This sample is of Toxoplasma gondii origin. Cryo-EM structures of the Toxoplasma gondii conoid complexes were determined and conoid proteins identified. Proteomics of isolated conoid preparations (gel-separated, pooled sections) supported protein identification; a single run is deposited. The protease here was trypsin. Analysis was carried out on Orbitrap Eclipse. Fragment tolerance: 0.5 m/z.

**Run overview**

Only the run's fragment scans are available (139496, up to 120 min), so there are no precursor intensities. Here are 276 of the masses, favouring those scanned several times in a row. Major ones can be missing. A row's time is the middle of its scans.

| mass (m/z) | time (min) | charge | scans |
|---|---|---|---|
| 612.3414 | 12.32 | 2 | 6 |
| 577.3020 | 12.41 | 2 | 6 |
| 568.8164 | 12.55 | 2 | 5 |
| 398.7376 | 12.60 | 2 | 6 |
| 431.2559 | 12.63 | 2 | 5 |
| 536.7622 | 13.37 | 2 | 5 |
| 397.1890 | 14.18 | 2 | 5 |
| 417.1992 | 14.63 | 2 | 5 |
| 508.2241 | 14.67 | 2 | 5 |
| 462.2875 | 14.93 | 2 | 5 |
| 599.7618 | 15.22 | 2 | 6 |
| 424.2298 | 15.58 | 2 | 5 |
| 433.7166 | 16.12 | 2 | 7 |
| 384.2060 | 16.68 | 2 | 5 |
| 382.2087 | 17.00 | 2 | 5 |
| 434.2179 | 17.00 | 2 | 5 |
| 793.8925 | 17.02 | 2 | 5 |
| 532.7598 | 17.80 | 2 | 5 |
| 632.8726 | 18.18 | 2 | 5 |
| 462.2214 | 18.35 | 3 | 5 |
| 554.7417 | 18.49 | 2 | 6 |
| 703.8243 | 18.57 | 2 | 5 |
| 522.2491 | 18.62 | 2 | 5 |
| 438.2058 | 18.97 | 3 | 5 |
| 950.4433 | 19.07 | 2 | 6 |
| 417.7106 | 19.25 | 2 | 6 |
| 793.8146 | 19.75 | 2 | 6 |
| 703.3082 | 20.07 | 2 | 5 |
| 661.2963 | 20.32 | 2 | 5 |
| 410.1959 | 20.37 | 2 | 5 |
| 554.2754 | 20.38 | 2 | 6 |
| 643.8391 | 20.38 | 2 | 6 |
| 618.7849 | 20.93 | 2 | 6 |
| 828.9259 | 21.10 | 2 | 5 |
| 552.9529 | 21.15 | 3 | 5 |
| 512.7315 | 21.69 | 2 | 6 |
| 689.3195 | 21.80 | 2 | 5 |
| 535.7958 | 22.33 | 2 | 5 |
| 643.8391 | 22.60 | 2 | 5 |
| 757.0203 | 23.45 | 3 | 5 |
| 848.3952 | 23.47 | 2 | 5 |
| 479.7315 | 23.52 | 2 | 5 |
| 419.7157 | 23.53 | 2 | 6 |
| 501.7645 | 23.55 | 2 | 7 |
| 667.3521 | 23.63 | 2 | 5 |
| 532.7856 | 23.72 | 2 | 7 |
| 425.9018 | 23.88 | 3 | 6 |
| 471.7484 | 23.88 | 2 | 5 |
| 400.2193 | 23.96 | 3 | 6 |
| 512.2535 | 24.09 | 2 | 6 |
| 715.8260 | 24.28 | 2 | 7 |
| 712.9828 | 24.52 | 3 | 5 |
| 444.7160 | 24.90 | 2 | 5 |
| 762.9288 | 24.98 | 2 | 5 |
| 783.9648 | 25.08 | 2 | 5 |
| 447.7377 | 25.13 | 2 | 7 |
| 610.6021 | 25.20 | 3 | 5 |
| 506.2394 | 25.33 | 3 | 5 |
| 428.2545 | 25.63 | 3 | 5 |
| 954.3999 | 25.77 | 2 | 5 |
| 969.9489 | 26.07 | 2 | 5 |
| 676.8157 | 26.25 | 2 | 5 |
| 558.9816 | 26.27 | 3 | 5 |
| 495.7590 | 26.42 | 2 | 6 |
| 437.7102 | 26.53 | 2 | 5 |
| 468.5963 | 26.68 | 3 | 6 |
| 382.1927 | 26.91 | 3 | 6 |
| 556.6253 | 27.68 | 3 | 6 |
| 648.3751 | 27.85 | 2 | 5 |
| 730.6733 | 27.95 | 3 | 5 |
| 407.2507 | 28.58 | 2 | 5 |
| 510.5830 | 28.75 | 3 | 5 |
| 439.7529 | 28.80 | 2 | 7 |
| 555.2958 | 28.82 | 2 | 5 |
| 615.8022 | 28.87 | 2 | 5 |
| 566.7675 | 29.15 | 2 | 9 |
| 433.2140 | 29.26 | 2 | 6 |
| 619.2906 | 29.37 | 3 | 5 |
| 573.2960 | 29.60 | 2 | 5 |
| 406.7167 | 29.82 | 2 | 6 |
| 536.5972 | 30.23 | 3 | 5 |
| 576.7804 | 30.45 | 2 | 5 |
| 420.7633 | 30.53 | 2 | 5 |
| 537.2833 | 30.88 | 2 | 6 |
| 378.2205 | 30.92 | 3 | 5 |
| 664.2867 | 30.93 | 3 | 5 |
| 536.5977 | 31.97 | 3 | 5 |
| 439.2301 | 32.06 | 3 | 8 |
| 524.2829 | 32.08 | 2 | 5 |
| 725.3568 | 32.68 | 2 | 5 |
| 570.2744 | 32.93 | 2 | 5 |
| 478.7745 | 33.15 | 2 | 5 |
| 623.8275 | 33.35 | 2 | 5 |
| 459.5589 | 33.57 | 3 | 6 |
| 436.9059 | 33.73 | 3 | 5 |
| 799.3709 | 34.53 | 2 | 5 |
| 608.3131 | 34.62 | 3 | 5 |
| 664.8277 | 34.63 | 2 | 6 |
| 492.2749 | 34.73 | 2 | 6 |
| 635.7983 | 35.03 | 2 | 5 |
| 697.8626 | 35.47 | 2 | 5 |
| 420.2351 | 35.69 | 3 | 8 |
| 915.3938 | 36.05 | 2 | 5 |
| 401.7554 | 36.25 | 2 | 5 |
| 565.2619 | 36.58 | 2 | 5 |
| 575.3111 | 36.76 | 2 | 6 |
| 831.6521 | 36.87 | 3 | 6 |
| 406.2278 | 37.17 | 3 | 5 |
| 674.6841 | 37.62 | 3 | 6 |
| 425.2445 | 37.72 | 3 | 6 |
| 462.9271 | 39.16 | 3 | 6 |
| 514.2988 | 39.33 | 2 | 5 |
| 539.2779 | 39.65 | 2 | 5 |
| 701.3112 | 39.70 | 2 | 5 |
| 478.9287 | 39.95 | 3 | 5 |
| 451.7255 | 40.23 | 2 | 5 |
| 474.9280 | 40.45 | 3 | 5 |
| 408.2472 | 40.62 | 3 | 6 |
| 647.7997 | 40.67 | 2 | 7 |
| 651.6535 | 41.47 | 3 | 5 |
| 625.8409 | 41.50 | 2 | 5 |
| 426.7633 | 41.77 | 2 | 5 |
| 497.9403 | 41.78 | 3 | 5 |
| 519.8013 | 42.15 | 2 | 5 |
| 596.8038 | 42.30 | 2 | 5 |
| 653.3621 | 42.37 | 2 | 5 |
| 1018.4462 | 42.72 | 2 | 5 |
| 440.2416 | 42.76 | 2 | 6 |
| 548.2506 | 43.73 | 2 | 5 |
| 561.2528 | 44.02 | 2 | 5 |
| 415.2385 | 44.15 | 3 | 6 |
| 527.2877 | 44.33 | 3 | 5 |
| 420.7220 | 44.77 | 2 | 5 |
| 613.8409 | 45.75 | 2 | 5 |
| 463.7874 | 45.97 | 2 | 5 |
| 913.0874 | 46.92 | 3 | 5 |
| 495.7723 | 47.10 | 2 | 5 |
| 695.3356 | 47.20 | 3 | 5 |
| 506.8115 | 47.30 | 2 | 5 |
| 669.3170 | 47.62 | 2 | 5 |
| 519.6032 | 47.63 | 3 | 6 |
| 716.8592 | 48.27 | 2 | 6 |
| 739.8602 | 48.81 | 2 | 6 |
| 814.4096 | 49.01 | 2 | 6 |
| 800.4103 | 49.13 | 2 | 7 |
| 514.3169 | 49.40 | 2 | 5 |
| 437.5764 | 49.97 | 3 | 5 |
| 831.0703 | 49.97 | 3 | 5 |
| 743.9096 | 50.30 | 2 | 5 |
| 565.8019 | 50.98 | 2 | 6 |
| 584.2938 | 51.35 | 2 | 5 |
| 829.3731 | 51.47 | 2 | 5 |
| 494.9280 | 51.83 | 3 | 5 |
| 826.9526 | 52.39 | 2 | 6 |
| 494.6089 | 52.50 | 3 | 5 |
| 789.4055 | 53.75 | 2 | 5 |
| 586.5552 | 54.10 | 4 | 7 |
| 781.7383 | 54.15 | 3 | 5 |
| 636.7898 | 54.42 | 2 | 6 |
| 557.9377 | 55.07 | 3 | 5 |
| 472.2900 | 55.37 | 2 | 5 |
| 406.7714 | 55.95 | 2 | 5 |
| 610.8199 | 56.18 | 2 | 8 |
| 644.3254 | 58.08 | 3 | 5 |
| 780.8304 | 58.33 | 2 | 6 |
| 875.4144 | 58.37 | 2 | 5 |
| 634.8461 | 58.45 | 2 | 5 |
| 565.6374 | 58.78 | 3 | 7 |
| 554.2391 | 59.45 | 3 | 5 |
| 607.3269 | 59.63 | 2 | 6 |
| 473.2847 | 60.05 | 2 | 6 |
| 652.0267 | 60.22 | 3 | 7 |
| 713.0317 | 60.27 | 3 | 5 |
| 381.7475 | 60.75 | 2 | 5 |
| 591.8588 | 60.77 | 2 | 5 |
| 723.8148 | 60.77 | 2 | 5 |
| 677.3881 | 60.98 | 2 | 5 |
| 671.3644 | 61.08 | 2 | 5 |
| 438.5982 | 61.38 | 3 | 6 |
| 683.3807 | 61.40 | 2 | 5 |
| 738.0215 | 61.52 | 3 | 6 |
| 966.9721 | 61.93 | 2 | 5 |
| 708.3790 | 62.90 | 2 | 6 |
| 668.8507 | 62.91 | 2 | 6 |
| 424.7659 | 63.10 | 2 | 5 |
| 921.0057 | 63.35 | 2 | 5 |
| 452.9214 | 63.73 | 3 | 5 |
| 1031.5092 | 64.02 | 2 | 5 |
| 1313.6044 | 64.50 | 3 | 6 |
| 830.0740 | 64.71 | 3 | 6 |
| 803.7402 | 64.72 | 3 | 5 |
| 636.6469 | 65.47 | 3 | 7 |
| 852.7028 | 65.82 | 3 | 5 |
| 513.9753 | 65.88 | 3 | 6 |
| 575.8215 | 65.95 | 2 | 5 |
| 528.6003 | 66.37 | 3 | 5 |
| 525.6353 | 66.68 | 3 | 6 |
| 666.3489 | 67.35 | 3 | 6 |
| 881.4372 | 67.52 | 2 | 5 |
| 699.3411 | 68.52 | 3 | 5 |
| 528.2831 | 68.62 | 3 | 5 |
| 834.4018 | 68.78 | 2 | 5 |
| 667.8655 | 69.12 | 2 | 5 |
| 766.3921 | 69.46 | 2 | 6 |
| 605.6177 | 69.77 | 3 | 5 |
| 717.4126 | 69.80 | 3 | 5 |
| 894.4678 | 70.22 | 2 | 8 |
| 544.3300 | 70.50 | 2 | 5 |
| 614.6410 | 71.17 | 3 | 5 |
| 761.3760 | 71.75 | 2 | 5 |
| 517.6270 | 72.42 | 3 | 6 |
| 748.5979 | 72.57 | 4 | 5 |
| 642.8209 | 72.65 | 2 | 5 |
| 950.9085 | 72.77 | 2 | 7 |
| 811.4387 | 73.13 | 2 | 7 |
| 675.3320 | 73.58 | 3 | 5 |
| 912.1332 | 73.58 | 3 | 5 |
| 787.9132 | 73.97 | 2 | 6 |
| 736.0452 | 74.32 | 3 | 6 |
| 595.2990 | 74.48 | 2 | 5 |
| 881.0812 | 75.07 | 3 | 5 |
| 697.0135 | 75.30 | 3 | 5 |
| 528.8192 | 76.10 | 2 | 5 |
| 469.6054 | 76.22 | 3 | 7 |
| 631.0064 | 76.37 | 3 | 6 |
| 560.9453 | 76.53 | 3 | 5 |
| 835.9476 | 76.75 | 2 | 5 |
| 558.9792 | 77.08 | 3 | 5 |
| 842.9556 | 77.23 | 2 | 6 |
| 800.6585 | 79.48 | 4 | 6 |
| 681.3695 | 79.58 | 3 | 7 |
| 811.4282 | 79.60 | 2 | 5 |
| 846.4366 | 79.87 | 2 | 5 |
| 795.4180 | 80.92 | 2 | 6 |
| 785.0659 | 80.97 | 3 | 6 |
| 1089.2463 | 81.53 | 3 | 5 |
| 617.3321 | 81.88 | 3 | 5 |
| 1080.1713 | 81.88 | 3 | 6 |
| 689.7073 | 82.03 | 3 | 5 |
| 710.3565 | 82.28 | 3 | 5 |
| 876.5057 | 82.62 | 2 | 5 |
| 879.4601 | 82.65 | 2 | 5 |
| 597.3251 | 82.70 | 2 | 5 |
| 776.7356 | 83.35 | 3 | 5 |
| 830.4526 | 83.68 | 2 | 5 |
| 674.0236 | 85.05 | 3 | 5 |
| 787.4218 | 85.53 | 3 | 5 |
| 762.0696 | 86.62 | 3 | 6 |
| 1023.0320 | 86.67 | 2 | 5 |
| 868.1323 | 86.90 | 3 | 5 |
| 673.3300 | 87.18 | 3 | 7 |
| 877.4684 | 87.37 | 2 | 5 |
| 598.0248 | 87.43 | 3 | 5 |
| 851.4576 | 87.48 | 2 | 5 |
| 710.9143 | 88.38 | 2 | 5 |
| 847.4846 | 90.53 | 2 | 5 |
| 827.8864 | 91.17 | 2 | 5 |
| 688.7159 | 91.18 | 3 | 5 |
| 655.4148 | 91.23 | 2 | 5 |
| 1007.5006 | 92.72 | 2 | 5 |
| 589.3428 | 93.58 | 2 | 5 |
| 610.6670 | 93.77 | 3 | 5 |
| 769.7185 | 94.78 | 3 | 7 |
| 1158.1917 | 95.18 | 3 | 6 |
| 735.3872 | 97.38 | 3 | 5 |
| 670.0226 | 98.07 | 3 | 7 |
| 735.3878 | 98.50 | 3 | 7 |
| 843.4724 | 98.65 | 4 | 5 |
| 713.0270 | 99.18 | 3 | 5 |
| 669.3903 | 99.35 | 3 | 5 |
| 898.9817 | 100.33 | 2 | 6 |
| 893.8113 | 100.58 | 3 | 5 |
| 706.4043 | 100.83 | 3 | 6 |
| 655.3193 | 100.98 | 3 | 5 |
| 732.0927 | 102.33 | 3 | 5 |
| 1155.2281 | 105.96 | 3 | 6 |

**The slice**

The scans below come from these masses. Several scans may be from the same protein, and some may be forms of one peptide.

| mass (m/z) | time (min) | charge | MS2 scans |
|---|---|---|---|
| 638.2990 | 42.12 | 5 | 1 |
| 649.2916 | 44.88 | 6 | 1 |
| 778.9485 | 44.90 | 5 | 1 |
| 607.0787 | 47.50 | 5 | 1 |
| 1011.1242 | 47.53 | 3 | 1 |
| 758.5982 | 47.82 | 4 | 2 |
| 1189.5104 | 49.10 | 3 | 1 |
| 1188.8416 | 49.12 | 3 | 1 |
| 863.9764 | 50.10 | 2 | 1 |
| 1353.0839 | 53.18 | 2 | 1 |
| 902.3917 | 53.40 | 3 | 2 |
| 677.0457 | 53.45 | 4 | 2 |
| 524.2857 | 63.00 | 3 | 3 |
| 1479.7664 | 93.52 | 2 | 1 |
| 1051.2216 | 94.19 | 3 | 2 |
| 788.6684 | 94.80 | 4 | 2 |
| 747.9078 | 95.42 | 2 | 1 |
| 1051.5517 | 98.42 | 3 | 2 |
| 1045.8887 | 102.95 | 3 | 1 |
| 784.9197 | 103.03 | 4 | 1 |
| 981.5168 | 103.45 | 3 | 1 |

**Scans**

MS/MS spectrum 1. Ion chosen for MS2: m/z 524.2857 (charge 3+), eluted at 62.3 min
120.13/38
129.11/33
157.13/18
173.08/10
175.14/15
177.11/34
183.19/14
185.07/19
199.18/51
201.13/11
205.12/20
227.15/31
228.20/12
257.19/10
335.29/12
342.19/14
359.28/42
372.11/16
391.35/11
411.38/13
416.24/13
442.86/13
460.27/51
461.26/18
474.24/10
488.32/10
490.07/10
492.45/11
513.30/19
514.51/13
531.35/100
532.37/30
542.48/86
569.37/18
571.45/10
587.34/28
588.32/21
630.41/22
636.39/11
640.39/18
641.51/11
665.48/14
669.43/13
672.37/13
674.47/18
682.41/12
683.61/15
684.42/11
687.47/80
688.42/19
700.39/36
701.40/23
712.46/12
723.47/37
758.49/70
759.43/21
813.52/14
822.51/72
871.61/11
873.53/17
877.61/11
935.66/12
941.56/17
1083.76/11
What it could be: {"LSQEELIAGVATPSR": 0.99}
From: Uncharacterized protein (TGRH88_050710, A0A7J6JX58)
Assigned peaks:
y1	175.14
y3	359.28
y4	460.27
y5	531.35
y6	630.41
y7	687.47
y8	758.49
y9	871.61
b2	201.13
b5	587.34
b6	700.39
b7	813.52
b8++	442.86
b9	941.56
y1-H2O	157.13
y3-NH3	342.19
y5-H2O	513.30
y7-H2O	669.43
b2-H2O	183.19
b5-H2O	569.37
b6-H2O	682.41
a6	672.37
y4 isotope	461.26
y5 isotope	532.37
y7 isotope	688.42
y8 isotope	759.43

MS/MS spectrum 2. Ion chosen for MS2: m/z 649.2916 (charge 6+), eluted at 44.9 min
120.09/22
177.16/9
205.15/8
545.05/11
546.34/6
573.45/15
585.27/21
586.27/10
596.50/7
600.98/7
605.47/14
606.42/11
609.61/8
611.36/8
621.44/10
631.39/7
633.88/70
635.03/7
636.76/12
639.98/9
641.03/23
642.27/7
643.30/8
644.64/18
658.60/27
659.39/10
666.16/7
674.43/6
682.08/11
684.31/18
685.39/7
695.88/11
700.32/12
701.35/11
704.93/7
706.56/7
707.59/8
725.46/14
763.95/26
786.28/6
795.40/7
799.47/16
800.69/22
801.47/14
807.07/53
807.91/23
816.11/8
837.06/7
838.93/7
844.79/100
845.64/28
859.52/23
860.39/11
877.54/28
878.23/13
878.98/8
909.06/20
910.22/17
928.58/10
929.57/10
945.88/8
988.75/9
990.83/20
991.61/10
What it could be: {"VAREEVDEEGFVIEDGHYVSGSEHEGREESTC(cam)PR": 0.99}
From: Uncharacterized protein (TGRH88_050710, A0A7J6JX58)
Assigned peaks:
y7	878.23
y9++	546.34
y16++	909.06
y17++	990.83
y18+++	706.56
y20+++	763.95
y21+++	807.07
y22+++	844.79
y23+++	877.54
b5	585.27
b6	684.31
b7	799.47
b11++	631.39
y19+++ or b19+++	725.46
b15++ or y15++	859.52
F immonium	120.09
b5 isotope	586.27
b6 isotope	685.39

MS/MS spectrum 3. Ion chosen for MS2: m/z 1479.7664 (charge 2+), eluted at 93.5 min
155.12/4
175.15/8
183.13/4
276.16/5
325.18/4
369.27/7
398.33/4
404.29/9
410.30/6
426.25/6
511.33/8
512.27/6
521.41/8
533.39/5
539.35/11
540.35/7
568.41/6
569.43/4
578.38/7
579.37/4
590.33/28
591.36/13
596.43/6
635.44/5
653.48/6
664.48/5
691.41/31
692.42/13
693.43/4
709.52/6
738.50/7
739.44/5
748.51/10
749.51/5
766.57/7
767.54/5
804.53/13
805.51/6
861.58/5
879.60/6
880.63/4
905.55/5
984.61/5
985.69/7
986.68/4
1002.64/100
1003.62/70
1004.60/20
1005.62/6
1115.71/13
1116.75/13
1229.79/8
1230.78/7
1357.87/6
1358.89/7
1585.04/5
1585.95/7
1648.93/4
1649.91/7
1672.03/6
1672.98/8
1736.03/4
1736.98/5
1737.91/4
What it could be: {"GLGPLTGGILGSSLSGSM(ox)QNLPTLTGEQTR": 0.99}
From: Uncharacterized protein (TGRH88_050710, A0A7J6JX58)
Assigned peaks:
y1	175.15
y2	276.16
y3	404.29
y4	533.39
y5	590.33
y6	691.41
y7	804.53
y8	905.55
y9	1002.64
y10	1115.71
y11	1229.79
y12	1357.87
y15	1648.93
y16	1736.03
b4	325.18
b6	539.35
b7	596.43
b8	653.48
b9	766.57
b10	879.60
y9-H2O	984.61
b6-H2O	521.41
b7-H2O	578.38
b8-H2O	635.44
b9-H2O	748.51
b10-H2O	861.58
a5	410.30
a6	511.33
a7	568.41
a9	738.50
y5 isotope	591.36
y6 isotope	692.42
y7 isotope	805.51
y9 isotope	1003.62
y11 isotope	1230.78
y16 isotope	1736.98

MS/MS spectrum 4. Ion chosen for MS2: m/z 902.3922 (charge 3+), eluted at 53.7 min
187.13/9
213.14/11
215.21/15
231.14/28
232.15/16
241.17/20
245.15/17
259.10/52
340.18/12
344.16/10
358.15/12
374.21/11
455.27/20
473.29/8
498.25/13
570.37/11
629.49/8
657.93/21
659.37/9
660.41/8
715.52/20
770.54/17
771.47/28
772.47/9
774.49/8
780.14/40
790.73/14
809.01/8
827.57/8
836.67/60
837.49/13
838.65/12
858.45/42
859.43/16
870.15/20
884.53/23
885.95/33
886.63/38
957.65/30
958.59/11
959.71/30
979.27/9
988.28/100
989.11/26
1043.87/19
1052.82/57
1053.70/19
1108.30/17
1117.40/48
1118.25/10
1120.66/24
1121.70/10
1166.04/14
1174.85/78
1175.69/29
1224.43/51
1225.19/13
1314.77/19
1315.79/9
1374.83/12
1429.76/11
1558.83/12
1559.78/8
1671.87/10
What it could be: {"EEVDEEGFVIEDGHYVSGSEHEGR": 0.99}
From: Uncharacterized protein (TGRH88_050710, A0A7J6JX58)
Assigned peaks:
y4	498.25
y7	771.47
y8	858.45
y9	957.65
y10	1120.66
y11++	629.49
y12	1314.77
y12++	657.93
y13	1429.76
y13++	715.52
y14	1558.83
y14++	780.14
y15	1671.87
y15++	836.67
y16++	885.95
y17++	959.71
y18++	988.28
y18+++	659.37
y19++	1052.82
y20++	1117.40
y21++	1174.85
y22++	1224.43
b2	259.10
b3	358.15
b4	473.29
y2-NH3	215.21
y15-H2O++	827.57
y18-H2O++	979.27
y20-H2O++	1108.30
b2-H2O	241.17
b3-H2O	340.18
b4-H2O	455.27
a2	231.14
y7 isotope	772.47
y8 isotope	859.43
y9 isotope	958.59
y10 isotope	1121.70
y12 isotope	1315.79
y14 isotope	1559.78

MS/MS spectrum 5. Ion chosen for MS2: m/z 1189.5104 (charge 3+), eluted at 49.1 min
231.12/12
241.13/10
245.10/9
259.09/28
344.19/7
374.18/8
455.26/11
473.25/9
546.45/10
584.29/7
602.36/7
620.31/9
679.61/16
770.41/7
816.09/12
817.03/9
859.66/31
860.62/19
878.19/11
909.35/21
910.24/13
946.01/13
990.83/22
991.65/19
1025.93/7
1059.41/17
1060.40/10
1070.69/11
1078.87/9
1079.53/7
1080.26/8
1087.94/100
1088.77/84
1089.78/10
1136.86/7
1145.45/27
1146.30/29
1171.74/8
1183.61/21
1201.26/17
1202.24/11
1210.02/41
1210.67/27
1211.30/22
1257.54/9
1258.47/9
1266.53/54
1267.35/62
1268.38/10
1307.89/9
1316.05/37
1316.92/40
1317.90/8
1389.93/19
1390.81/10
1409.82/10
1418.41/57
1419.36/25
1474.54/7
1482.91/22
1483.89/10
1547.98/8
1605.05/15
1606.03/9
What it could be: {"EEVDEEGFVIEDGHYVSGSEHEGREESTC(cam)PR with an M+2 precursor": 0.99}
From: Uncharacterized protein (TGRH88_050710, A0A7J6JX58)
Assigned peaks:
y5	620.31
y7	878.19
y9++	546.45
y11++	679.61
y14++	816.09
y15++	859.66
y16++	909.35
y17++	990.83
y18++	1059.41
y19++	1087.94
y20++	1145.45
y23++	1316.05
b2	259.09
b4	473.25
y20-NH3++	1136.86
b2-H2O	241.13
b4-H2O	455.26
b5-H2O	584.29
b7-H2O	770.41
b11-H2O	1258.47
a2	231.12
y22++ or b23++	1266.53

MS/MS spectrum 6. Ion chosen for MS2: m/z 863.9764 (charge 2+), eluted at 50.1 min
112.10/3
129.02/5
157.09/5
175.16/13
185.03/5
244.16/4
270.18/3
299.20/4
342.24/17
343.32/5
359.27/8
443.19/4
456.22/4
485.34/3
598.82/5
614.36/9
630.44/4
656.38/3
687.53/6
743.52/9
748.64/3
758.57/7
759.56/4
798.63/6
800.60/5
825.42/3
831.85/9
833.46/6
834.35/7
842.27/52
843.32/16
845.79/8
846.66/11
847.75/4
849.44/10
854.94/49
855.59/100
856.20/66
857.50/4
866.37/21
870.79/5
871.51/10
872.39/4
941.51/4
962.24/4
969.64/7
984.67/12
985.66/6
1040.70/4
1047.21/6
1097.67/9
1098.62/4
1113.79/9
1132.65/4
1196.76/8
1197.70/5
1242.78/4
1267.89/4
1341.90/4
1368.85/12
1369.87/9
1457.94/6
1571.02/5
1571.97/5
Compared with scan 1, the neutral mass is about 156.10 Da heavier. Shared peaks include that scan's y1, y3, y6, y7, y8 and y9. Shifted by that mass: scan 1's b5 to 743.52 (b6 here), b7 to 969.64 (b8 here), b9 to 1097.67 (b10 here).
What it could be: {"RLSQEELIAGVATPSR": 0.99}
From: Uncharacterized protein (TGRH88_050710, A0A7J6JX58)
Assigned peaks:
y1	175.16
y3	359.27
y6	630.44
y7	687.53
y8	758.57
y9	871.51
y10	984.67
y11	1113.79
y12	1242.78
y14	1457.94
y15	1571.02
b2	270.18
b4	485.34
b5	614.36
b6	743.52
b8	969.64
b9	1040.70
b10	1097.67
b11	1196.76
b12	1267.89
b13	1368.85
y1-H2O	157.09
y2-H2O	244.16
y3-NH3	342.24
parent-H2O++	854.94
y8 isotope	759.56
y9 isotope	872.39
y10 isotope	985.66
b10 isotope	1098.62
b11 isotope	1197.70
b13 isotope	1369.87
y15 isotope	1571.97

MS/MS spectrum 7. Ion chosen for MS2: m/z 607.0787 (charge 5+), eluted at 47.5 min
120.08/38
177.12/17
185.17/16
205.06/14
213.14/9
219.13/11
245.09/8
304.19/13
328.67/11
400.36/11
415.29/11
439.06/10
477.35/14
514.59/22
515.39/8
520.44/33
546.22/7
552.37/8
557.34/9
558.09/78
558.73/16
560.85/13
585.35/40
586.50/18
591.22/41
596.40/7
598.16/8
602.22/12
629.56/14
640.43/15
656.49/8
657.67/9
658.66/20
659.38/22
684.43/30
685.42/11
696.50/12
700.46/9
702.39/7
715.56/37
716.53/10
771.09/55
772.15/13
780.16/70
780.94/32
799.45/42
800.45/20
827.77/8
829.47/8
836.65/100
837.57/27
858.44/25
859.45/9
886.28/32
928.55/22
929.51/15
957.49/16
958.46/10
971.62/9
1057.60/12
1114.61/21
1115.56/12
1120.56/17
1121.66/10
Relative to scan 4, the neutral mass is about 326.20 Da heavier. The peaks in common include that scan's y8, y9, y10, y11++, y13++, y14++, y15++ and y16++. Moved by the same mass: that scan's b2 to 585.35 (b5 here), b3 to 684.43 (b6 here), b4 to 799.45 (b7 here).
What it could be: {"VAREEVDEEGFVIEDGHYVSGSEHEGR": 0.99}
From: Uncharacterized protein (TGRH88_050710, A0A7J6JX58)
Assigned peaks:
y8	858.44
y9	957.49
y10	1120.56
y10++	560.85
y11++	629.56
y13++	715.56
y13+++	477.35
y14++	780.16
y14+++	520.44
y15++	836.65
y16++	886.28
y16+++	591.22
y19+++	702.39
b5	585.35
b6	684.43
b7	799.45
b7++	400.36
b8	928.55
b9	1057.60
b10	1114.61
a5	557.34
a6	656.49
y15+++ or b10++	558.09
F immonium	120.08
b5 isotope	586.50
b6 isotope	685.42
b7 isotope	800.45
b8 isotope	929.51
y9 isotope	958.46
b10 isotope	1115.56
y10 isotope	1121.66

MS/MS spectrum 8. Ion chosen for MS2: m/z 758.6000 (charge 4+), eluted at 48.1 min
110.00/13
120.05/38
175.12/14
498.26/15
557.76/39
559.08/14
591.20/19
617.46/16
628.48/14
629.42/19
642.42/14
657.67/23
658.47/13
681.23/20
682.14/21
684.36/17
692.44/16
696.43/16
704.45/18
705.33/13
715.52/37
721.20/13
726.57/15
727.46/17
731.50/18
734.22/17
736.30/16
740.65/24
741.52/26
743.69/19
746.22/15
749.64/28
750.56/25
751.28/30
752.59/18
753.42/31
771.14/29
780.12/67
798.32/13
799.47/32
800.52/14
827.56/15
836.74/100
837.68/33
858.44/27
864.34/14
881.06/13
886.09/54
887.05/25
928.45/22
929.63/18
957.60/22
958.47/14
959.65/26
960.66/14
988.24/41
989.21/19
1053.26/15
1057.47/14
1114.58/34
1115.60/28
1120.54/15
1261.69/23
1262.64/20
The same neutral mass as scan 7, in a different charge state. The peaks in common include that scan's y9, y10, y11++, y13++, y14++, y15++, y16++ and y16+++.
What it could be: {"VAREEVDEEGFVIEDGHYVSGSEHEGR": 0.99}
From: Uncharacterized protein (TGRH88_050710, A0A7J6JX58)
Assigned peaks:
y1	175.12
y4	498.26
y8	858.44
y9	957.60
y10	1120.54
y11++	629.42
y13++	715.52
y14++	780.12
y15++	836.74
y16++	886.09
y16+++	591.20
y17++	959.65
y18++	988.24
b6	684.36
b7	799.47
b8	928.45
b9	1057.47
b10	1114.58
b10++	557.76
b11	1261.69
b12++	681.23
H immonium	110.00
F immonium	120.05
b7 isotope	800.52
y9 isotope	958.47
b10 isotope	1115.60
b11 isotope	1262.64

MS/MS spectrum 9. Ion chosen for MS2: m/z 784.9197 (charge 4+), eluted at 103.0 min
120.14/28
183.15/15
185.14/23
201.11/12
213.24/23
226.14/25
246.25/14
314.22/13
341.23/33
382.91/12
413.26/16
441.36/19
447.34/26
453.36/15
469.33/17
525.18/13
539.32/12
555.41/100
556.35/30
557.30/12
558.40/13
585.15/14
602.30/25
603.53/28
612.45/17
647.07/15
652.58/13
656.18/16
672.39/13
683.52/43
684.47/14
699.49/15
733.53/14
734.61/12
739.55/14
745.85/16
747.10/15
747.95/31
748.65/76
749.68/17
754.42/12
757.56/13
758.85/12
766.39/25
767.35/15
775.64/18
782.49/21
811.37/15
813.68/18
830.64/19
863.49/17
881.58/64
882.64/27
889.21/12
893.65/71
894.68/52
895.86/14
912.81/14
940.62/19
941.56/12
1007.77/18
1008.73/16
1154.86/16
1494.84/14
What it could be: {"LVVTPQSGVPSSASLSMPQDFNPLQPLVAR with an M+1 precursor": 0.90}
From: Uncharacterized protein (TGRH88_050710, A0A7J6JX58)
Assigned peaks:
y2	246.25
y5	555.41
y6	683.52
y8	893.65
y8++	447.34
y9	1007.77
y10	1154.86
y12++	699.49
y13	1494.84
y13++	747.95
y14++	813.68
b2	213.24
b4	413.26
b8	782.49
b9	881.58
b9-H2O	863.49
a2	185.14
y4-NH3 or b9++	441.36
F immonium	120.14
y5 isotope	556.35
y6 isotope	684.47
b9 isotope	882.64

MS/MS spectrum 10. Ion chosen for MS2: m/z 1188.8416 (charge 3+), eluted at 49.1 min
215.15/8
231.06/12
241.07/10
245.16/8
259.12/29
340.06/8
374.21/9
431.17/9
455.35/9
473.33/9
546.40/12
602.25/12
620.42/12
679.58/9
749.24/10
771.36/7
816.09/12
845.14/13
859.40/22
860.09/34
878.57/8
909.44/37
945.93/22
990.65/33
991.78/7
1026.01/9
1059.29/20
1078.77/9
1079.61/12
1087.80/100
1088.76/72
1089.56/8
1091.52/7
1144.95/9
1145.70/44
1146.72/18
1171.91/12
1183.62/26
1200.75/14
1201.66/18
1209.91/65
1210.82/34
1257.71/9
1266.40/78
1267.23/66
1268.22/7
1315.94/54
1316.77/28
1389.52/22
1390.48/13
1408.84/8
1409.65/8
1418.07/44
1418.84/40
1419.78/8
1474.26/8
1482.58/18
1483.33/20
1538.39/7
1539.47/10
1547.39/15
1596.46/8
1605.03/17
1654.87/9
Compared with scan 2, this peptide measures about 326.20 Da lighter. The peaks in common include scan 2's y7, y9++ and y17++. Moved by the same mass: scan 2's b5 to 259.12 (b2 here), b7 to 473.33 (b4 here).
What it could be: {"EEVDEEGFVIEDGHYVSGSEHEGREESTC(cam)PR": 0.99}
From: Uncharacterized protein (TGRH88_050710, A0A7J6JX58)
Assigned peaks:
y5	620.42
y6	749.24
y7	878.57
y9	1091.52
y9++	546.40
y11++	679.58
y14++	816.09
y15++	859.40
y17++	990.65
y18++	1059.29
y19++	1087.80
y20++	1144.95
y21++	1209.91
y23++	1315.94
y24++	1389.52
y25++	1418.07
y26++	1482.58
b2	259.12
b4	473.33
b5	602.25
b2-H2O	241.07
b3-H2O	340.06
b7-NH3	771.36
a2	231.06
y22++ or b23++	1266.40

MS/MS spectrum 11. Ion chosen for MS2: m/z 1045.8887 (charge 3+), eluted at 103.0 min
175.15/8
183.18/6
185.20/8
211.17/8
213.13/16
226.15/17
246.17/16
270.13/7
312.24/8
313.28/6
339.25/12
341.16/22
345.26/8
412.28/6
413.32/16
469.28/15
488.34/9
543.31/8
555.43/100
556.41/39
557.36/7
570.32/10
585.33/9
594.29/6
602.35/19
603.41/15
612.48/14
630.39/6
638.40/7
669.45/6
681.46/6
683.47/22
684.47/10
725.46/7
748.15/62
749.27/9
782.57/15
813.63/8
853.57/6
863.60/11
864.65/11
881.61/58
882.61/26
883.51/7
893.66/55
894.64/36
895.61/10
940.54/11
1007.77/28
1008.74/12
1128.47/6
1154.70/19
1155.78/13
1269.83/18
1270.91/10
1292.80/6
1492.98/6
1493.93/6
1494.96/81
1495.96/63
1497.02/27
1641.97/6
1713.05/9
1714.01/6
What it could be: {"LVVTPQSGVPSSASLSMPQDFNPLQPLVAR": 0.99}
From: Uncharacterized protein (TGRH88_050710, A0A7J6JX58)
Assigned peaks:
y1	175.15
y2	246.17
y3	345.26
y5	555.43
y6	683.47
y8	893.66
y9	1007.77
y10	1154.70
y11	1269.83
y13	1494.96
y13++	748.15
y14++	813.63
y15	1713.05
y21++	1128.47
b2	213.13
b3	312.24
b4	413.32
b6	638.40
b7	725.46
b8	782.57
b9	881.61
b13++	612.48
b17	1641.97
b9-H2O	863.60
b9-NH3	864.65
b14-H2O	1292.80
b16-H2O	1492.98
a2	185.20
a9	853.57
y5 isotope	556.41
y6 isotope	684.47
b9 isotope	882.61
y8 isotope	894.64
y9 isotope	1008.74
y10 isotope	1155.78
y11 isotope	1270.91
b16-H2O isotope	1493.93
y13 isotope	1495.96
y15 isotope	1714.01

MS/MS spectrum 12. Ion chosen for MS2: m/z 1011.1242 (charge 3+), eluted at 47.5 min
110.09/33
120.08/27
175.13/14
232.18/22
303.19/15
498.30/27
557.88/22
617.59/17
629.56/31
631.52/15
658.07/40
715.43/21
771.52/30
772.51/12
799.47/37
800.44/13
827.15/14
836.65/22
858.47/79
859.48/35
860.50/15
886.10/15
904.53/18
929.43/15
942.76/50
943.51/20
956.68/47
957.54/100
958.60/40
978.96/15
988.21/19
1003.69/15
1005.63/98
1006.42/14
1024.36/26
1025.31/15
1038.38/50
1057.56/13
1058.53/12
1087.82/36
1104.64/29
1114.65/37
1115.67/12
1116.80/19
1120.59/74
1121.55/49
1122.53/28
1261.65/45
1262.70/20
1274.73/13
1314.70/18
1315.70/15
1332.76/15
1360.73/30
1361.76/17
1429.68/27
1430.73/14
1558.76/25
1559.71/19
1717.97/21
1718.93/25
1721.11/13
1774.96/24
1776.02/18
The same neutral mass as scan 7, in a different charge state and at about the same time. Shared peaks include that scan's b10, y8, y9, y10, y11++, y13++, y15++ and y16++.
What it could be: {"VAREEVDEEGFVIEDGHYVSGSEHEGR": 0.99}
From: Uncharacterized protein (TGRH88_050710, A0A7J6JX58)
Assigned peaks:
y1	175.13
y2	232.18
y4	498.30
y7	771.52
y8	858.47
y9	957.54
y10	1120.59
y11++	629.56
y12	1314.70
y12++	658.07
y13	1429.68
y13++	715.43
y14	1558.76
y15++	836.65
y16++	886.10
y18++	988.21
b7	799.47
b9	1057.56
b10	1114.65
b10++	557.88
b11	1261.65
b11++	631.52
b12	1360.73
b15	1717.97
b16	1774.96
b17++	956.68
b18++	1038.38
b19++	1087.82
a12	1332.76
H immonium	110.09
F immonium	120.08
y7 isotope	772.51
b7 isotope	800.44
y9 isotope	958.60
b10 isotope	1115.67
y10 isotope	1121.55
b11 isotope	1262.70
y12 isotope	1315.70
b12 isotope	1361.76
y13 isotope	1430.73
y14 isotope	1559.71
b15 isotope	1718.93
b16 isotope	1776.02

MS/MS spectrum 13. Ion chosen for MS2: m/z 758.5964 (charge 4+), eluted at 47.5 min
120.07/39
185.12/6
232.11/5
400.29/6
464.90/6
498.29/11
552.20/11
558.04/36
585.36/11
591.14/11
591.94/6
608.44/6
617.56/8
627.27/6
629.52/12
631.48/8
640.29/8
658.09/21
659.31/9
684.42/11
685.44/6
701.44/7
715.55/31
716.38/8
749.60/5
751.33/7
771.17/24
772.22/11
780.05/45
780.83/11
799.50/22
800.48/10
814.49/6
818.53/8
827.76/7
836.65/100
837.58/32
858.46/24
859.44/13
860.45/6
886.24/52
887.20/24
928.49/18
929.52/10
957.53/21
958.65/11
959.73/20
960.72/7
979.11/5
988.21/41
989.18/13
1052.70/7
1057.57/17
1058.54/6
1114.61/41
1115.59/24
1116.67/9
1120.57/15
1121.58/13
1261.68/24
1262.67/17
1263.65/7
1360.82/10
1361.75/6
The same neutral mass as scan 7, in a different charge state and at about the same time. Shared peaks include that scan's y9, y10, y11++, y13++, y14++, y15++, y16++ and y16+++.
What it could be: {"VAREEVDEEGFVIEDGHYVSGSEHEGR": 0.99}
From: Uncharacterized protein (TGRH88_050710, A0A7J6JX58)
Assigned peaks:
y2	232.11
y4	498.29
y5	627.27
y8	858.46
y9	957.53
y10	1120.57
y11++	629.52
y12++	658.09
y13++	715.55
y14++	780.05
y15++	836.65
y16++	886.24
y16+++	591.14
y17++	959.73
y17+++	640.29
y18++	988.21
y19++	1052.70
b5	585.36
b6	684.42
b7	799.50
b7++	400.29
b8	928.49
b8++	464.90
b9	1057.57
b10	1114.61
b11	1261.68
b11++	631.48
b12	1360.82
y18-H2O++	979.11
b10++ or y15+++	558.04
F immonium	120.07
b6 isotope	685.44
b7 isotope	800.48
b8 isotope	929.52
y9 isotope	958.65
b9 isotope	1058.54
b10 isotope	1115.59
y10 isotope	1121.58
b11 isotope	1262.67
b12 isotope	1361.75

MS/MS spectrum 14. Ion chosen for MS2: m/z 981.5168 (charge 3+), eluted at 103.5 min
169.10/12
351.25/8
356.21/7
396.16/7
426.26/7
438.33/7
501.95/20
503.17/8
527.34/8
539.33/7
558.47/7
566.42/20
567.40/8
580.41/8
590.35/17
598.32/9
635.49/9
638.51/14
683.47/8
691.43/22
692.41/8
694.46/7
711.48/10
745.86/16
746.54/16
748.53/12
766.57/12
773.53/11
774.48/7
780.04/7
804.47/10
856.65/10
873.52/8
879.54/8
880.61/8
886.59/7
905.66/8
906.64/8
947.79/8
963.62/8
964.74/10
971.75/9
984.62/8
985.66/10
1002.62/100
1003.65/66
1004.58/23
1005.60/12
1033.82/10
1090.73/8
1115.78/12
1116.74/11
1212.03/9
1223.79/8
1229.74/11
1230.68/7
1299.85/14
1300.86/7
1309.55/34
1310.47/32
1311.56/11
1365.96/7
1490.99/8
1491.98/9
Compared with scan 3, the neutral mass is about 15.99 Da lighter. Recurring here: that scan's b9, b10, y5, y6, y7, y9, y10 and y11.
What it could be: {"GLGPLTGGILGSSLSGSMQNLPTLTGEQTR": 0.99}
From: Uncharacterized protein (TGRH88_050710, A0A7J6JX58)
Assigned peaks:
y5	590.35
y6	691.43
y7	804.47
y9	1002.62
y9++	501.95
y10	1115.78
y10++	558.47
y11	1229.74
y26++	1309.55
b5	438.33
b6	539.33
b9	766.57
b10	879.54
b14	1223.79
y9-H2O	984.62
y9-NH3	985.66
b8-H2O	635.49
b9-H2O	748.53
y8 or b20-H2O++	905.66
y6 isotope	692.41
y9 isotope	1003.65
y11 isotope	1230.68

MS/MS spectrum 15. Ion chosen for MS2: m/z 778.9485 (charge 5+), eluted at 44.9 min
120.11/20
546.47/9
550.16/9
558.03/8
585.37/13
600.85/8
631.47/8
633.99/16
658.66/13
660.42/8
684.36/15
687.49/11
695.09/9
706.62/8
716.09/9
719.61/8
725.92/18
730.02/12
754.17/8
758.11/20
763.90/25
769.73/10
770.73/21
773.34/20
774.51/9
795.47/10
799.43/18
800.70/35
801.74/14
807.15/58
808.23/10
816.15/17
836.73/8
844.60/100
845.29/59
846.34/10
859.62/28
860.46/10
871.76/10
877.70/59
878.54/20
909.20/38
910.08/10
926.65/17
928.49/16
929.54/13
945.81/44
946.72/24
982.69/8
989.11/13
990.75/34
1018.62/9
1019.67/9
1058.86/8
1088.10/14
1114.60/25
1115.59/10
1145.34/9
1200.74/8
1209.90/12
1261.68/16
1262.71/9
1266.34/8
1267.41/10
Same neutral mass as scan 2, in a different charge state and at about the same time. The peaks in common include that scan's y9++, y16++, y17++, y18+++, y20+++, y21+++, y22+++ and y23+++.
What it could be: {"VAREEVDEEGFVIEDGHYVSGSEHEGREESTC(cam)PR": 0.99}
From: Uncharacterized protein (TGRH88_050710, A0A7J6JX58)
Assigned peaks:
y9++	546.47
y14++	816.15
y16++	909.20
y17++	990.75
y18++	1058.86
y18+++	706.62
y20++	1145.34
y20+++	763.90
y21++	1209.90
y21+++	807.15
y22++	1266.34
y22+++	844.60
y23+++	877.70
y24+++	926.65
y25+++	945.81
b5	585.37
b6	684.36
b7	799.43
b8	928.49
b10	1114.60
b10++	558.03
b11	1261.68
b11++	631.47
y21-H2O++	1200.74
b15++ or y15++	859.62
F immonium	120.11
b10 isotope	1115.59
b11 isotope	1262.71

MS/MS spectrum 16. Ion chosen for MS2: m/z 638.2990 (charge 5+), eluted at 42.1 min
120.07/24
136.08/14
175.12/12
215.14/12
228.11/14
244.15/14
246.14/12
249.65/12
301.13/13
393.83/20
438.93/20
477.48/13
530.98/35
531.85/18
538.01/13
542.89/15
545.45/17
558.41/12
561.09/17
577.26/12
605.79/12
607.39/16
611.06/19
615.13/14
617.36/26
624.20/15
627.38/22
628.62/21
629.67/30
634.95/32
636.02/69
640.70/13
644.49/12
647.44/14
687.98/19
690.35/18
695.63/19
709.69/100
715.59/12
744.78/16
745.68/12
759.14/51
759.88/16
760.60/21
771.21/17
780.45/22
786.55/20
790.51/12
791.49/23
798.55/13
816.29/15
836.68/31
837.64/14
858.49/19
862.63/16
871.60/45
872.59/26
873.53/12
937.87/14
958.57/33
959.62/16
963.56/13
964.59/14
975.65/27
Relative to scan 8, the neutral mass is about 156.09 Da heavier. Recurring here: that scan's y1, y8, y11++ and y15++. Moved by the same mass, divided by the ion's charge: that scan's b10++ to 636.02 (b11++ here), b12++ to 759.14 (b13++ here).
What it could be: {"RVAREEVDEEGFVIEDGHYVSGSEHEGR": 0.99}
From: Uncharacterized protein (TGRH88_050710, A0A7J6JX58)
Assigned peaks:
y1	175.12
y5	627.38
y7	771.21
y8	858.49
y11++	629.67
y15++	836.68
b9++	542.89
b10++	607.39
b11++	636.02
b12++	709.69
b13++	759.14
y2-NH3	215.14
a2	228.11
parent-H2O^5	634.95
F immonium	120.07
Y immonium	136.08

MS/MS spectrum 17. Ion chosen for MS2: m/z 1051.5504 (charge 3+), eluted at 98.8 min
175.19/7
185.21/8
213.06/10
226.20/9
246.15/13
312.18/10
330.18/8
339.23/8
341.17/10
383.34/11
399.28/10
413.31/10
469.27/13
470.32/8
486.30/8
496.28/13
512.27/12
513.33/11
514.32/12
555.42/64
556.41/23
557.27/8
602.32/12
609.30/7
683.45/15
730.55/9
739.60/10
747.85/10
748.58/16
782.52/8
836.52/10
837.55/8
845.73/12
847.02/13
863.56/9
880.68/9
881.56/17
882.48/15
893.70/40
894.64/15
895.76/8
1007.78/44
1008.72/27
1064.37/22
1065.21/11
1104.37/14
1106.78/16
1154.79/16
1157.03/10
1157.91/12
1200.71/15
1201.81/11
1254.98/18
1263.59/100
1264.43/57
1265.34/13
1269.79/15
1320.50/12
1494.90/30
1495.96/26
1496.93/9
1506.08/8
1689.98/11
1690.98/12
What it could be: {"LVVTPQSGVPSSASLSM(ox)PQ(deam)DFNPLQPLVAR": 0.45, "LVVTPQSGVPSSASLSM(ox)PQDFNPLQPLVAR with an M+1 precursor": 0.40}
From: Uncharacterized protein (TGRH88_050710, A0A7J6JX58)
Assigned peaks, taking the likeliest candidate:
y1	175.19
y2	246.15
y5	555.42
y6	683.45
y8	893.70
y9	1007.78
y10	1154.79
y11	1269.79
y13++	748.58
b3	312.18
b4	413.31
b8	782.52
b9	881.56
b9-H2O	863.56
a2	185.21
y5 isotope	556.41
y8 isotope	894.64
y9 isotope	1008.72

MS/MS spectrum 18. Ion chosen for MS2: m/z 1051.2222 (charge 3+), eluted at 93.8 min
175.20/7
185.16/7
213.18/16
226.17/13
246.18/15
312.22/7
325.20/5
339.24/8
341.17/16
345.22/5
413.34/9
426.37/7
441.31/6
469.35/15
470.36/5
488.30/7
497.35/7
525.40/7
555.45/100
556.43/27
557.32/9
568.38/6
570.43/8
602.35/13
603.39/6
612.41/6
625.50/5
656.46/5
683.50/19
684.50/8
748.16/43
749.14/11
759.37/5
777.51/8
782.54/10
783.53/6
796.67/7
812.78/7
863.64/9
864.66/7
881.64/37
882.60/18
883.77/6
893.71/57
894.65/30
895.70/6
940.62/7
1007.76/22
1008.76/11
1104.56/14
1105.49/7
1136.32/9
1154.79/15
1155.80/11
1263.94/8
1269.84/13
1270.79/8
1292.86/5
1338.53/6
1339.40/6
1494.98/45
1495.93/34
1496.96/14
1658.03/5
Relative to scan 11, this peptide measures about 16.00 Da heavier. The peaks in common include scan 11's y5, y6, y8, y9, y10, y11, y13 and y13++. Moved by the same mass, divided by the ion's charge: that scan's b17 to 1658.03, y21++ to 1136.32.
What it could be: {"LVVTPQSGVPSSASLSM(ox)PQDFNPLQPLVAR": 0.99}
From: Uncharacterized protein (TGRH88_050710, A0A7J6JX58)
Assigned peaks:
y1	175.20
y2	246.18
y3	345.22
y5	555.45
y6	683.50
y7	796.67
y8	893.71
y9	1007.76
y10	1154.79
y11	1269.84
y13	1494.98
y13++	748.16
y21++	1136.32
b2	213.18
b3	312.22
b4	413.34
b8	782.54
b9	881.64
b13++	612.41
b17	1658.03
b9-H2O	863.64
b14-H2O	1292.86
y5 isotope	556.43
y6 isotope	684.50
b8 isotope	783.53
b9 isotope	882.60
y8 isotope	894.65
y9 isotope	1008.76
y10 isotope	1155.80
y11 isotope	1270.79
y13 isotope	1495.93

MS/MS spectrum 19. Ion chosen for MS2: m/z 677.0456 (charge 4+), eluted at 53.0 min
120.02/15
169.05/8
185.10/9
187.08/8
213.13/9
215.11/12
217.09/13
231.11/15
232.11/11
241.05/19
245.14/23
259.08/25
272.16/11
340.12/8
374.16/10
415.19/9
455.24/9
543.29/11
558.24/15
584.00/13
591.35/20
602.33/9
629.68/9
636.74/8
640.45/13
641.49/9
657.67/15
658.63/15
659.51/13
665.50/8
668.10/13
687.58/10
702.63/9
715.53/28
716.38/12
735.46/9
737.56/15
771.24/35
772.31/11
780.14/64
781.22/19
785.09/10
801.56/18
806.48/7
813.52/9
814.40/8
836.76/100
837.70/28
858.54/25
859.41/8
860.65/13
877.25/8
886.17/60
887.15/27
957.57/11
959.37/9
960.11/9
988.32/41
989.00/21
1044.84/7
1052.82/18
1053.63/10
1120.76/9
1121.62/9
The same neutral mass as scan 4, in a different charge state. Shared peaks include that scan's y9, y12++, y13++, y14++, y15++, y16++, y18++ and y19++.
What it could be: {"EEVDEEGFVIEDGHYVSGSEHEGR": 0.99}
From: Uncharacterized protein (TGRH88_050710, A0A7J6JX58)
Assigned peaks:
y7	771.24
y8	858.54
y9	957.57
y12++	657.67
y13++	715.53
y14++	780.14
y15++	836.76
y15+++	558.24
y16++	886.17
y18++	988.32
y19++	1052.82
b2	259.08
b5	602.33
y2-NH3	215.11
b2-H2O	241.05
b3-H2O	340.12
b4-H2O	455.24
a2	231.11
F immonium	120.02
y7 isotope	772.31
y8 isotope	859.41

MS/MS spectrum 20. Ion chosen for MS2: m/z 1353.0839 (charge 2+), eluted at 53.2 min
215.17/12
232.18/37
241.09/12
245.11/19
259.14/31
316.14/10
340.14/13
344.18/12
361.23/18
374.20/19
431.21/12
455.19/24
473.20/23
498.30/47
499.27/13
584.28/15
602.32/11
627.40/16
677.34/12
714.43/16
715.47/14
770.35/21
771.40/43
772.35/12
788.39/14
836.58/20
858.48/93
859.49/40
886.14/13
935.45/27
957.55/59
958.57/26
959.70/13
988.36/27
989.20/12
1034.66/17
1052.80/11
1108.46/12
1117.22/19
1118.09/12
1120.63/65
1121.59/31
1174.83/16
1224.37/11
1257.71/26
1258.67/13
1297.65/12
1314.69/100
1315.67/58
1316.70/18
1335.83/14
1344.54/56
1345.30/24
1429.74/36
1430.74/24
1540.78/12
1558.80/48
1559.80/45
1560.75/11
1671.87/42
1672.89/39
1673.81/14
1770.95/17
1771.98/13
The same neutral mass as scan 19, in a different charge state and at about the same time. The peaks in common include that scan's b5, y7, y8, y9, y15++, y16++, y18++ and y19++.
What it could be: {"EEVDEEGFVIEDGHYVSGSEHEGR": 0.99}
From: Uncharacterized protein (TGRH88_050710, A0A7J6JX58)
Assigned peaks:
y2	232.18
y3	361.23
y4	498.30
y5	627.40
y6	714.43
y7	771.40
y8	858.48
y9	957.55
y10	1120.63
y11	1257.71
y12	1314.69
y13	1429.74
y14	1558.80
y15	1671.87
y15++	836.58
y16	1770.95
y16++	886.14
y18++	988.36
y19++	1052.80
y20++	1117.22
y21++	1174.83
y22++	1224.37
b2	259.14
b4	473.20
b5	602.32
b7	788.39
b8	935.45
b9	1034.66
y2-NH3	215.17
y3-NH3	344.18
y12-NH3	1297.65
y14-H2O	1540.78
b2-H2O	241.09
b3-H2O	340.14
b4-H2O	455.19
b5-H2O	584.28
b7-H2O	770.35
parent-H2O++	1344.54
y4 isotope	499.27
y7 isotope	772.35
y8 isotope	859.49
y9 isotope	958.57
y10 isotope	1121.59
y12 isotope	1315.67
y14 isotope	1559.80
y15 isotope	1672.89
y16 isotope	1771.98

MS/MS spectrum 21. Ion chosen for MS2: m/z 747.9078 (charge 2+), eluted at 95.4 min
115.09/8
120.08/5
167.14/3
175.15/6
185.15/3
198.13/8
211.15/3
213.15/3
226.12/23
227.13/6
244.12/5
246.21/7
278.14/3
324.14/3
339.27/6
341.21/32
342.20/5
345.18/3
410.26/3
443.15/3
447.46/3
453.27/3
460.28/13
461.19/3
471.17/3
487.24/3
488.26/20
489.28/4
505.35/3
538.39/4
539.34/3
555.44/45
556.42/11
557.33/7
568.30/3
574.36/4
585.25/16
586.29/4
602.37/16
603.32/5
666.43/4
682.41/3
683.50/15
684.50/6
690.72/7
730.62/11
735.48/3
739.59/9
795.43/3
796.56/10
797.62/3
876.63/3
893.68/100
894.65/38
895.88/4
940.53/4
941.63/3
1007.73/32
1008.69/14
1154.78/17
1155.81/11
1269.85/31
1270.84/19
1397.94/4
Against scan 11, the neutral mass is about 1640.84 Da lighter. The peaks in common include scan 11's y2, y3, y5, y6, y8, y9, y10 and y11.
What it could be: {"PQDFNPLQPLVAR": 0.99}
From: Uncharacterized protein (TGRH88_050710, A0A7J6JX58)
Assigned peaks:
y1	175.15
y2	246.21
y3	345.18
y5	555.44
y6	683.50
y7	796.56
y8	893.68
y8++	447.46
y9	1007.73
y10	1154.78
y11	1269.85
y12	1397.94
b2	226.12
b3	341.21
b4	488.26
b5	602.37
b8	940.53
y5-NH3	538.39
y6-NH3	666.43
y8-NH3	876.63
b3-NH3	324.14
b4-NH3	471.17
b5-NH3	585.25
b6-NH3	682.41
b7-NH3	795.43
a2	198.13
a4	460.28
a5	574.36
F immonium	120.08
b4 isotope	489.28
y5 isotope	556.42
b5-NH3 isotope	586.29
b5 isotope	603.32
y6 isotope	684.50
y7 isotope	797.62
y8 isotope	894.65
y9 isotope	1008.69
y10 isotope	1155.81
y11 isotope	1270.84

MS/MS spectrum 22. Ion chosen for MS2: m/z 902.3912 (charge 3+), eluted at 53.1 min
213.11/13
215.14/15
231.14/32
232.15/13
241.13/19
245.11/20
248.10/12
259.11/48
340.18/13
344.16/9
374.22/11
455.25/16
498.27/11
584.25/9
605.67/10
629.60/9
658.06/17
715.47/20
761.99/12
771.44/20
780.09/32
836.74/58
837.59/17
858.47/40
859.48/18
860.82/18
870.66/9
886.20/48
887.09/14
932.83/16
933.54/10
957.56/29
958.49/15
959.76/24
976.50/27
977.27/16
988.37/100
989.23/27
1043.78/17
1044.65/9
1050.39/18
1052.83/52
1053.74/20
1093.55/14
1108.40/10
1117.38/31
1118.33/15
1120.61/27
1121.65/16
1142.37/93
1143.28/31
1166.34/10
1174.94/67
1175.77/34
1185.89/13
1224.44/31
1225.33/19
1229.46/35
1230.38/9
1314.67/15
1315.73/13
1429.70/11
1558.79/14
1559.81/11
The same neutral mass as scan 20, at another charge and at about the same time. Recurring here: that scan's y14, y15++, y16++, y18++, y19++, y20++, y21++ and y22++.
What it could be: {"EEVDEEGFVIEDGHYVSGSEHEGR": 0.99}
From: Uncharacterized protein (TGRH88_050710, A0A7J6JX58)
Assigned peaks:
y4	498.27
y7	771.44
y8	858.47
y9	957.56
y10	1120.61
y11++	629.60
y12	1314.67
y12++	658.06
y13	1429.70
y13++	715.47
y14	1558.79
y14++	780.09
y15++	836.74
y16++	886.20
y17++	959.76
y18++	988.37
y19++	1052.83
y20++	1117.38
y21++	1174.94
y22++	1224.44
b2	259.11
y2-NH3	215.14
y3-NH3	344.16
y19-H2O++	1043.78
b2-H2O	241.13
b3-H2O	340.18
b4-H2O	455.25
b5-H2O	584.25
a2	231.14
y8 isotope	859.48
y9 isotope	958.49
y10 isotope	1121.65
y12 isotope	1315.73
y14 isotope	1559.81

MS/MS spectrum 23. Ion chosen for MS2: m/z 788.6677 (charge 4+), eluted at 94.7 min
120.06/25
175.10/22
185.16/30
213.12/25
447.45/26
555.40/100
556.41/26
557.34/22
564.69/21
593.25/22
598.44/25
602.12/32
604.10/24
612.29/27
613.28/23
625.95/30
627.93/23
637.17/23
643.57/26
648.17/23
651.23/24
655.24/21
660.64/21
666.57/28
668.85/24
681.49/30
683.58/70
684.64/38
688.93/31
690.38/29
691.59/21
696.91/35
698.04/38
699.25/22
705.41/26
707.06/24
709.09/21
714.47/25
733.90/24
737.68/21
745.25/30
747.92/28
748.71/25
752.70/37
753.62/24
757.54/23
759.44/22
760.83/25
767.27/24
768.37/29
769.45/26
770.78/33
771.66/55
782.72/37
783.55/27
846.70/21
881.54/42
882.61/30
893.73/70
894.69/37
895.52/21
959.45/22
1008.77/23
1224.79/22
The same neutral mass as scan 18, at another charge. Shared peaks include that scan's b2, b8, b9, y1, y5, y6 and y8.
What it could be: {"LVVTPQSGVPSSASLSM(ox)PQDFNPLQPLVAR": 0.90}
From: Uncharacterized protein (TGRH88_050710, A0A7J6JX58)
Assigned peaks:
y1	175.10
y5	555.40
y6	683.58
y8	893.73
y8++	447.45
b2	213.12
b8	782.72
b9	881.54
y6-NH3	666.57
a2	185.16
F immonium	120.06
y5 isotope	556.41
y6 isotope	684.64
b9 isotope	882.61
y8 isotope	894.69

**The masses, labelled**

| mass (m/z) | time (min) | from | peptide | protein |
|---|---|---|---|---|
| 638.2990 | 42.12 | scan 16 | RVAREEVDEEGFVIEDGHYVSGSEHEGR | Uncharacterized protein (A0A7J6JX58) |
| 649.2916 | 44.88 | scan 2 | VAREEVDEEGFVIEDGHYVSGSEHEGREESTC(cam)PR | Uncharacterized protein (A0A7J6JX58) |
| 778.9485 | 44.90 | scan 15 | VAREEVDEEGFVIEDGHYVSGSEHEGREESTC(cam)PR | Uncharacterized protein (A0A7J6JX58) |
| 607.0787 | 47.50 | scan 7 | VAREEVDEEGFVIEDGHYVSGSEHEGR | Uncharacterized protein (A0A7J6JX58) |
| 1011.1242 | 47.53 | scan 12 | VAREEVDEEGFVIEDGHYVSGSEHEGR | Uncharacterized protein (A0A7J6JX58) |
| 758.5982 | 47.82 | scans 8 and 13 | VAREEVDEEGFVIEDGHYVSGSEHEGR | Uncharacterized protein (A0A7J6JX58) |
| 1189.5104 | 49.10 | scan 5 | EEVDEEGFVIEDGHYVSGSEHEGREESTC(cam)PR with an M+2 precursor | Uncharacterized protein (A0A7J6JX58) |
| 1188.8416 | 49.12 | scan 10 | EEVDEEGFVIEDGHYVSGSEHEGREESTC(cam)PR | Uncharacterized protein (A0A7J6JX58) |
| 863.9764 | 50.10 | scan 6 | RLSQEELIAGVATPSR | Uncharacterized protein (A0A7J6JX58) |
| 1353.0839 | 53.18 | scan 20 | EEVDEEGFVIEDGHYVSGSEHEGR | Uncharacterized protein (A0A7J6JX58) |
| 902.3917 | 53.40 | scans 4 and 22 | EEVDEEGFVIEDGHYVSGSEHEGR | Uncharacterized protein (A0A7J6JX58) |
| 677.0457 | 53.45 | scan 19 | EEVDEEGFVIEDGHYVSGSEHEGR | Uncharacterized protein (A0A7J6JX58) |
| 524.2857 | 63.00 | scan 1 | LSQEELIAGVATPSR | Uncharacterized protein (A0A7J6JX58) |
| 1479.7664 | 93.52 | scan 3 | GLGPLTGGILGSSLSGSM(ox)QNLPTLTGEQTR | Uncharacterized protein (A0A7J6JX58) |
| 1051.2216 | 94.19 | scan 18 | LVVTPQSGVPSSASLSM(ox)PQDFNPLQPLVAR | Uncharacterized protein (A0A7J6JX58) |
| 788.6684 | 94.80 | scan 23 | LVVTPQSGVPSSASLSM(ox)PQDFNPLQPLVAR | Uncharacterized protein (A0A7J6JX58) |
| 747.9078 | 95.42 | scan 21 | PQDFNPLQPLVAR | Uncharacterized protein (A0A7J6JX58) |
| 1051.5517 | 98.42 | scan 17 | LVVTPQSGVPSSASLSM(ox)PQ(deam)DFNPLQPLVAR (modification uncertain) | Uncharacterized protein (A0A7J6JX58) |
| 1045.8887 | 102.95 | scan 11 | LVVTPQSGVPSSASLSMPQDFNPLQPLVAR | Uncharacterized protein (A0A7J6JX58) |
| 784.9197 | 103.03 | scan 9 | LVVTPQSGVPSSASLSMPQDFNPLQPLVAR with an M+1 precursor | Uncharacterized protein (A0A7J6JX58) |
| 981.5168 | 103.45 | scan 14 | GLGPLTGGILGSSLSGSMQNLPTLTGEQTR | Uncharacterized protein (A0A7J6JX58) |

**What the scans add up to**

- Scans 1, 2, 3, 4, 5, 6, 7, 8, 9, 10, 11, 12, 13, 14, 15, 16, 17, 18, 19, 20, 21, 22 and 23: 10 peptides of Uncharacterized protein (TGRH88_050710, A0A7J6JX58). These scans cover residues 3631-3660, 3683-3712, 3732-3747 and 3765-3799 of its 4497 residues.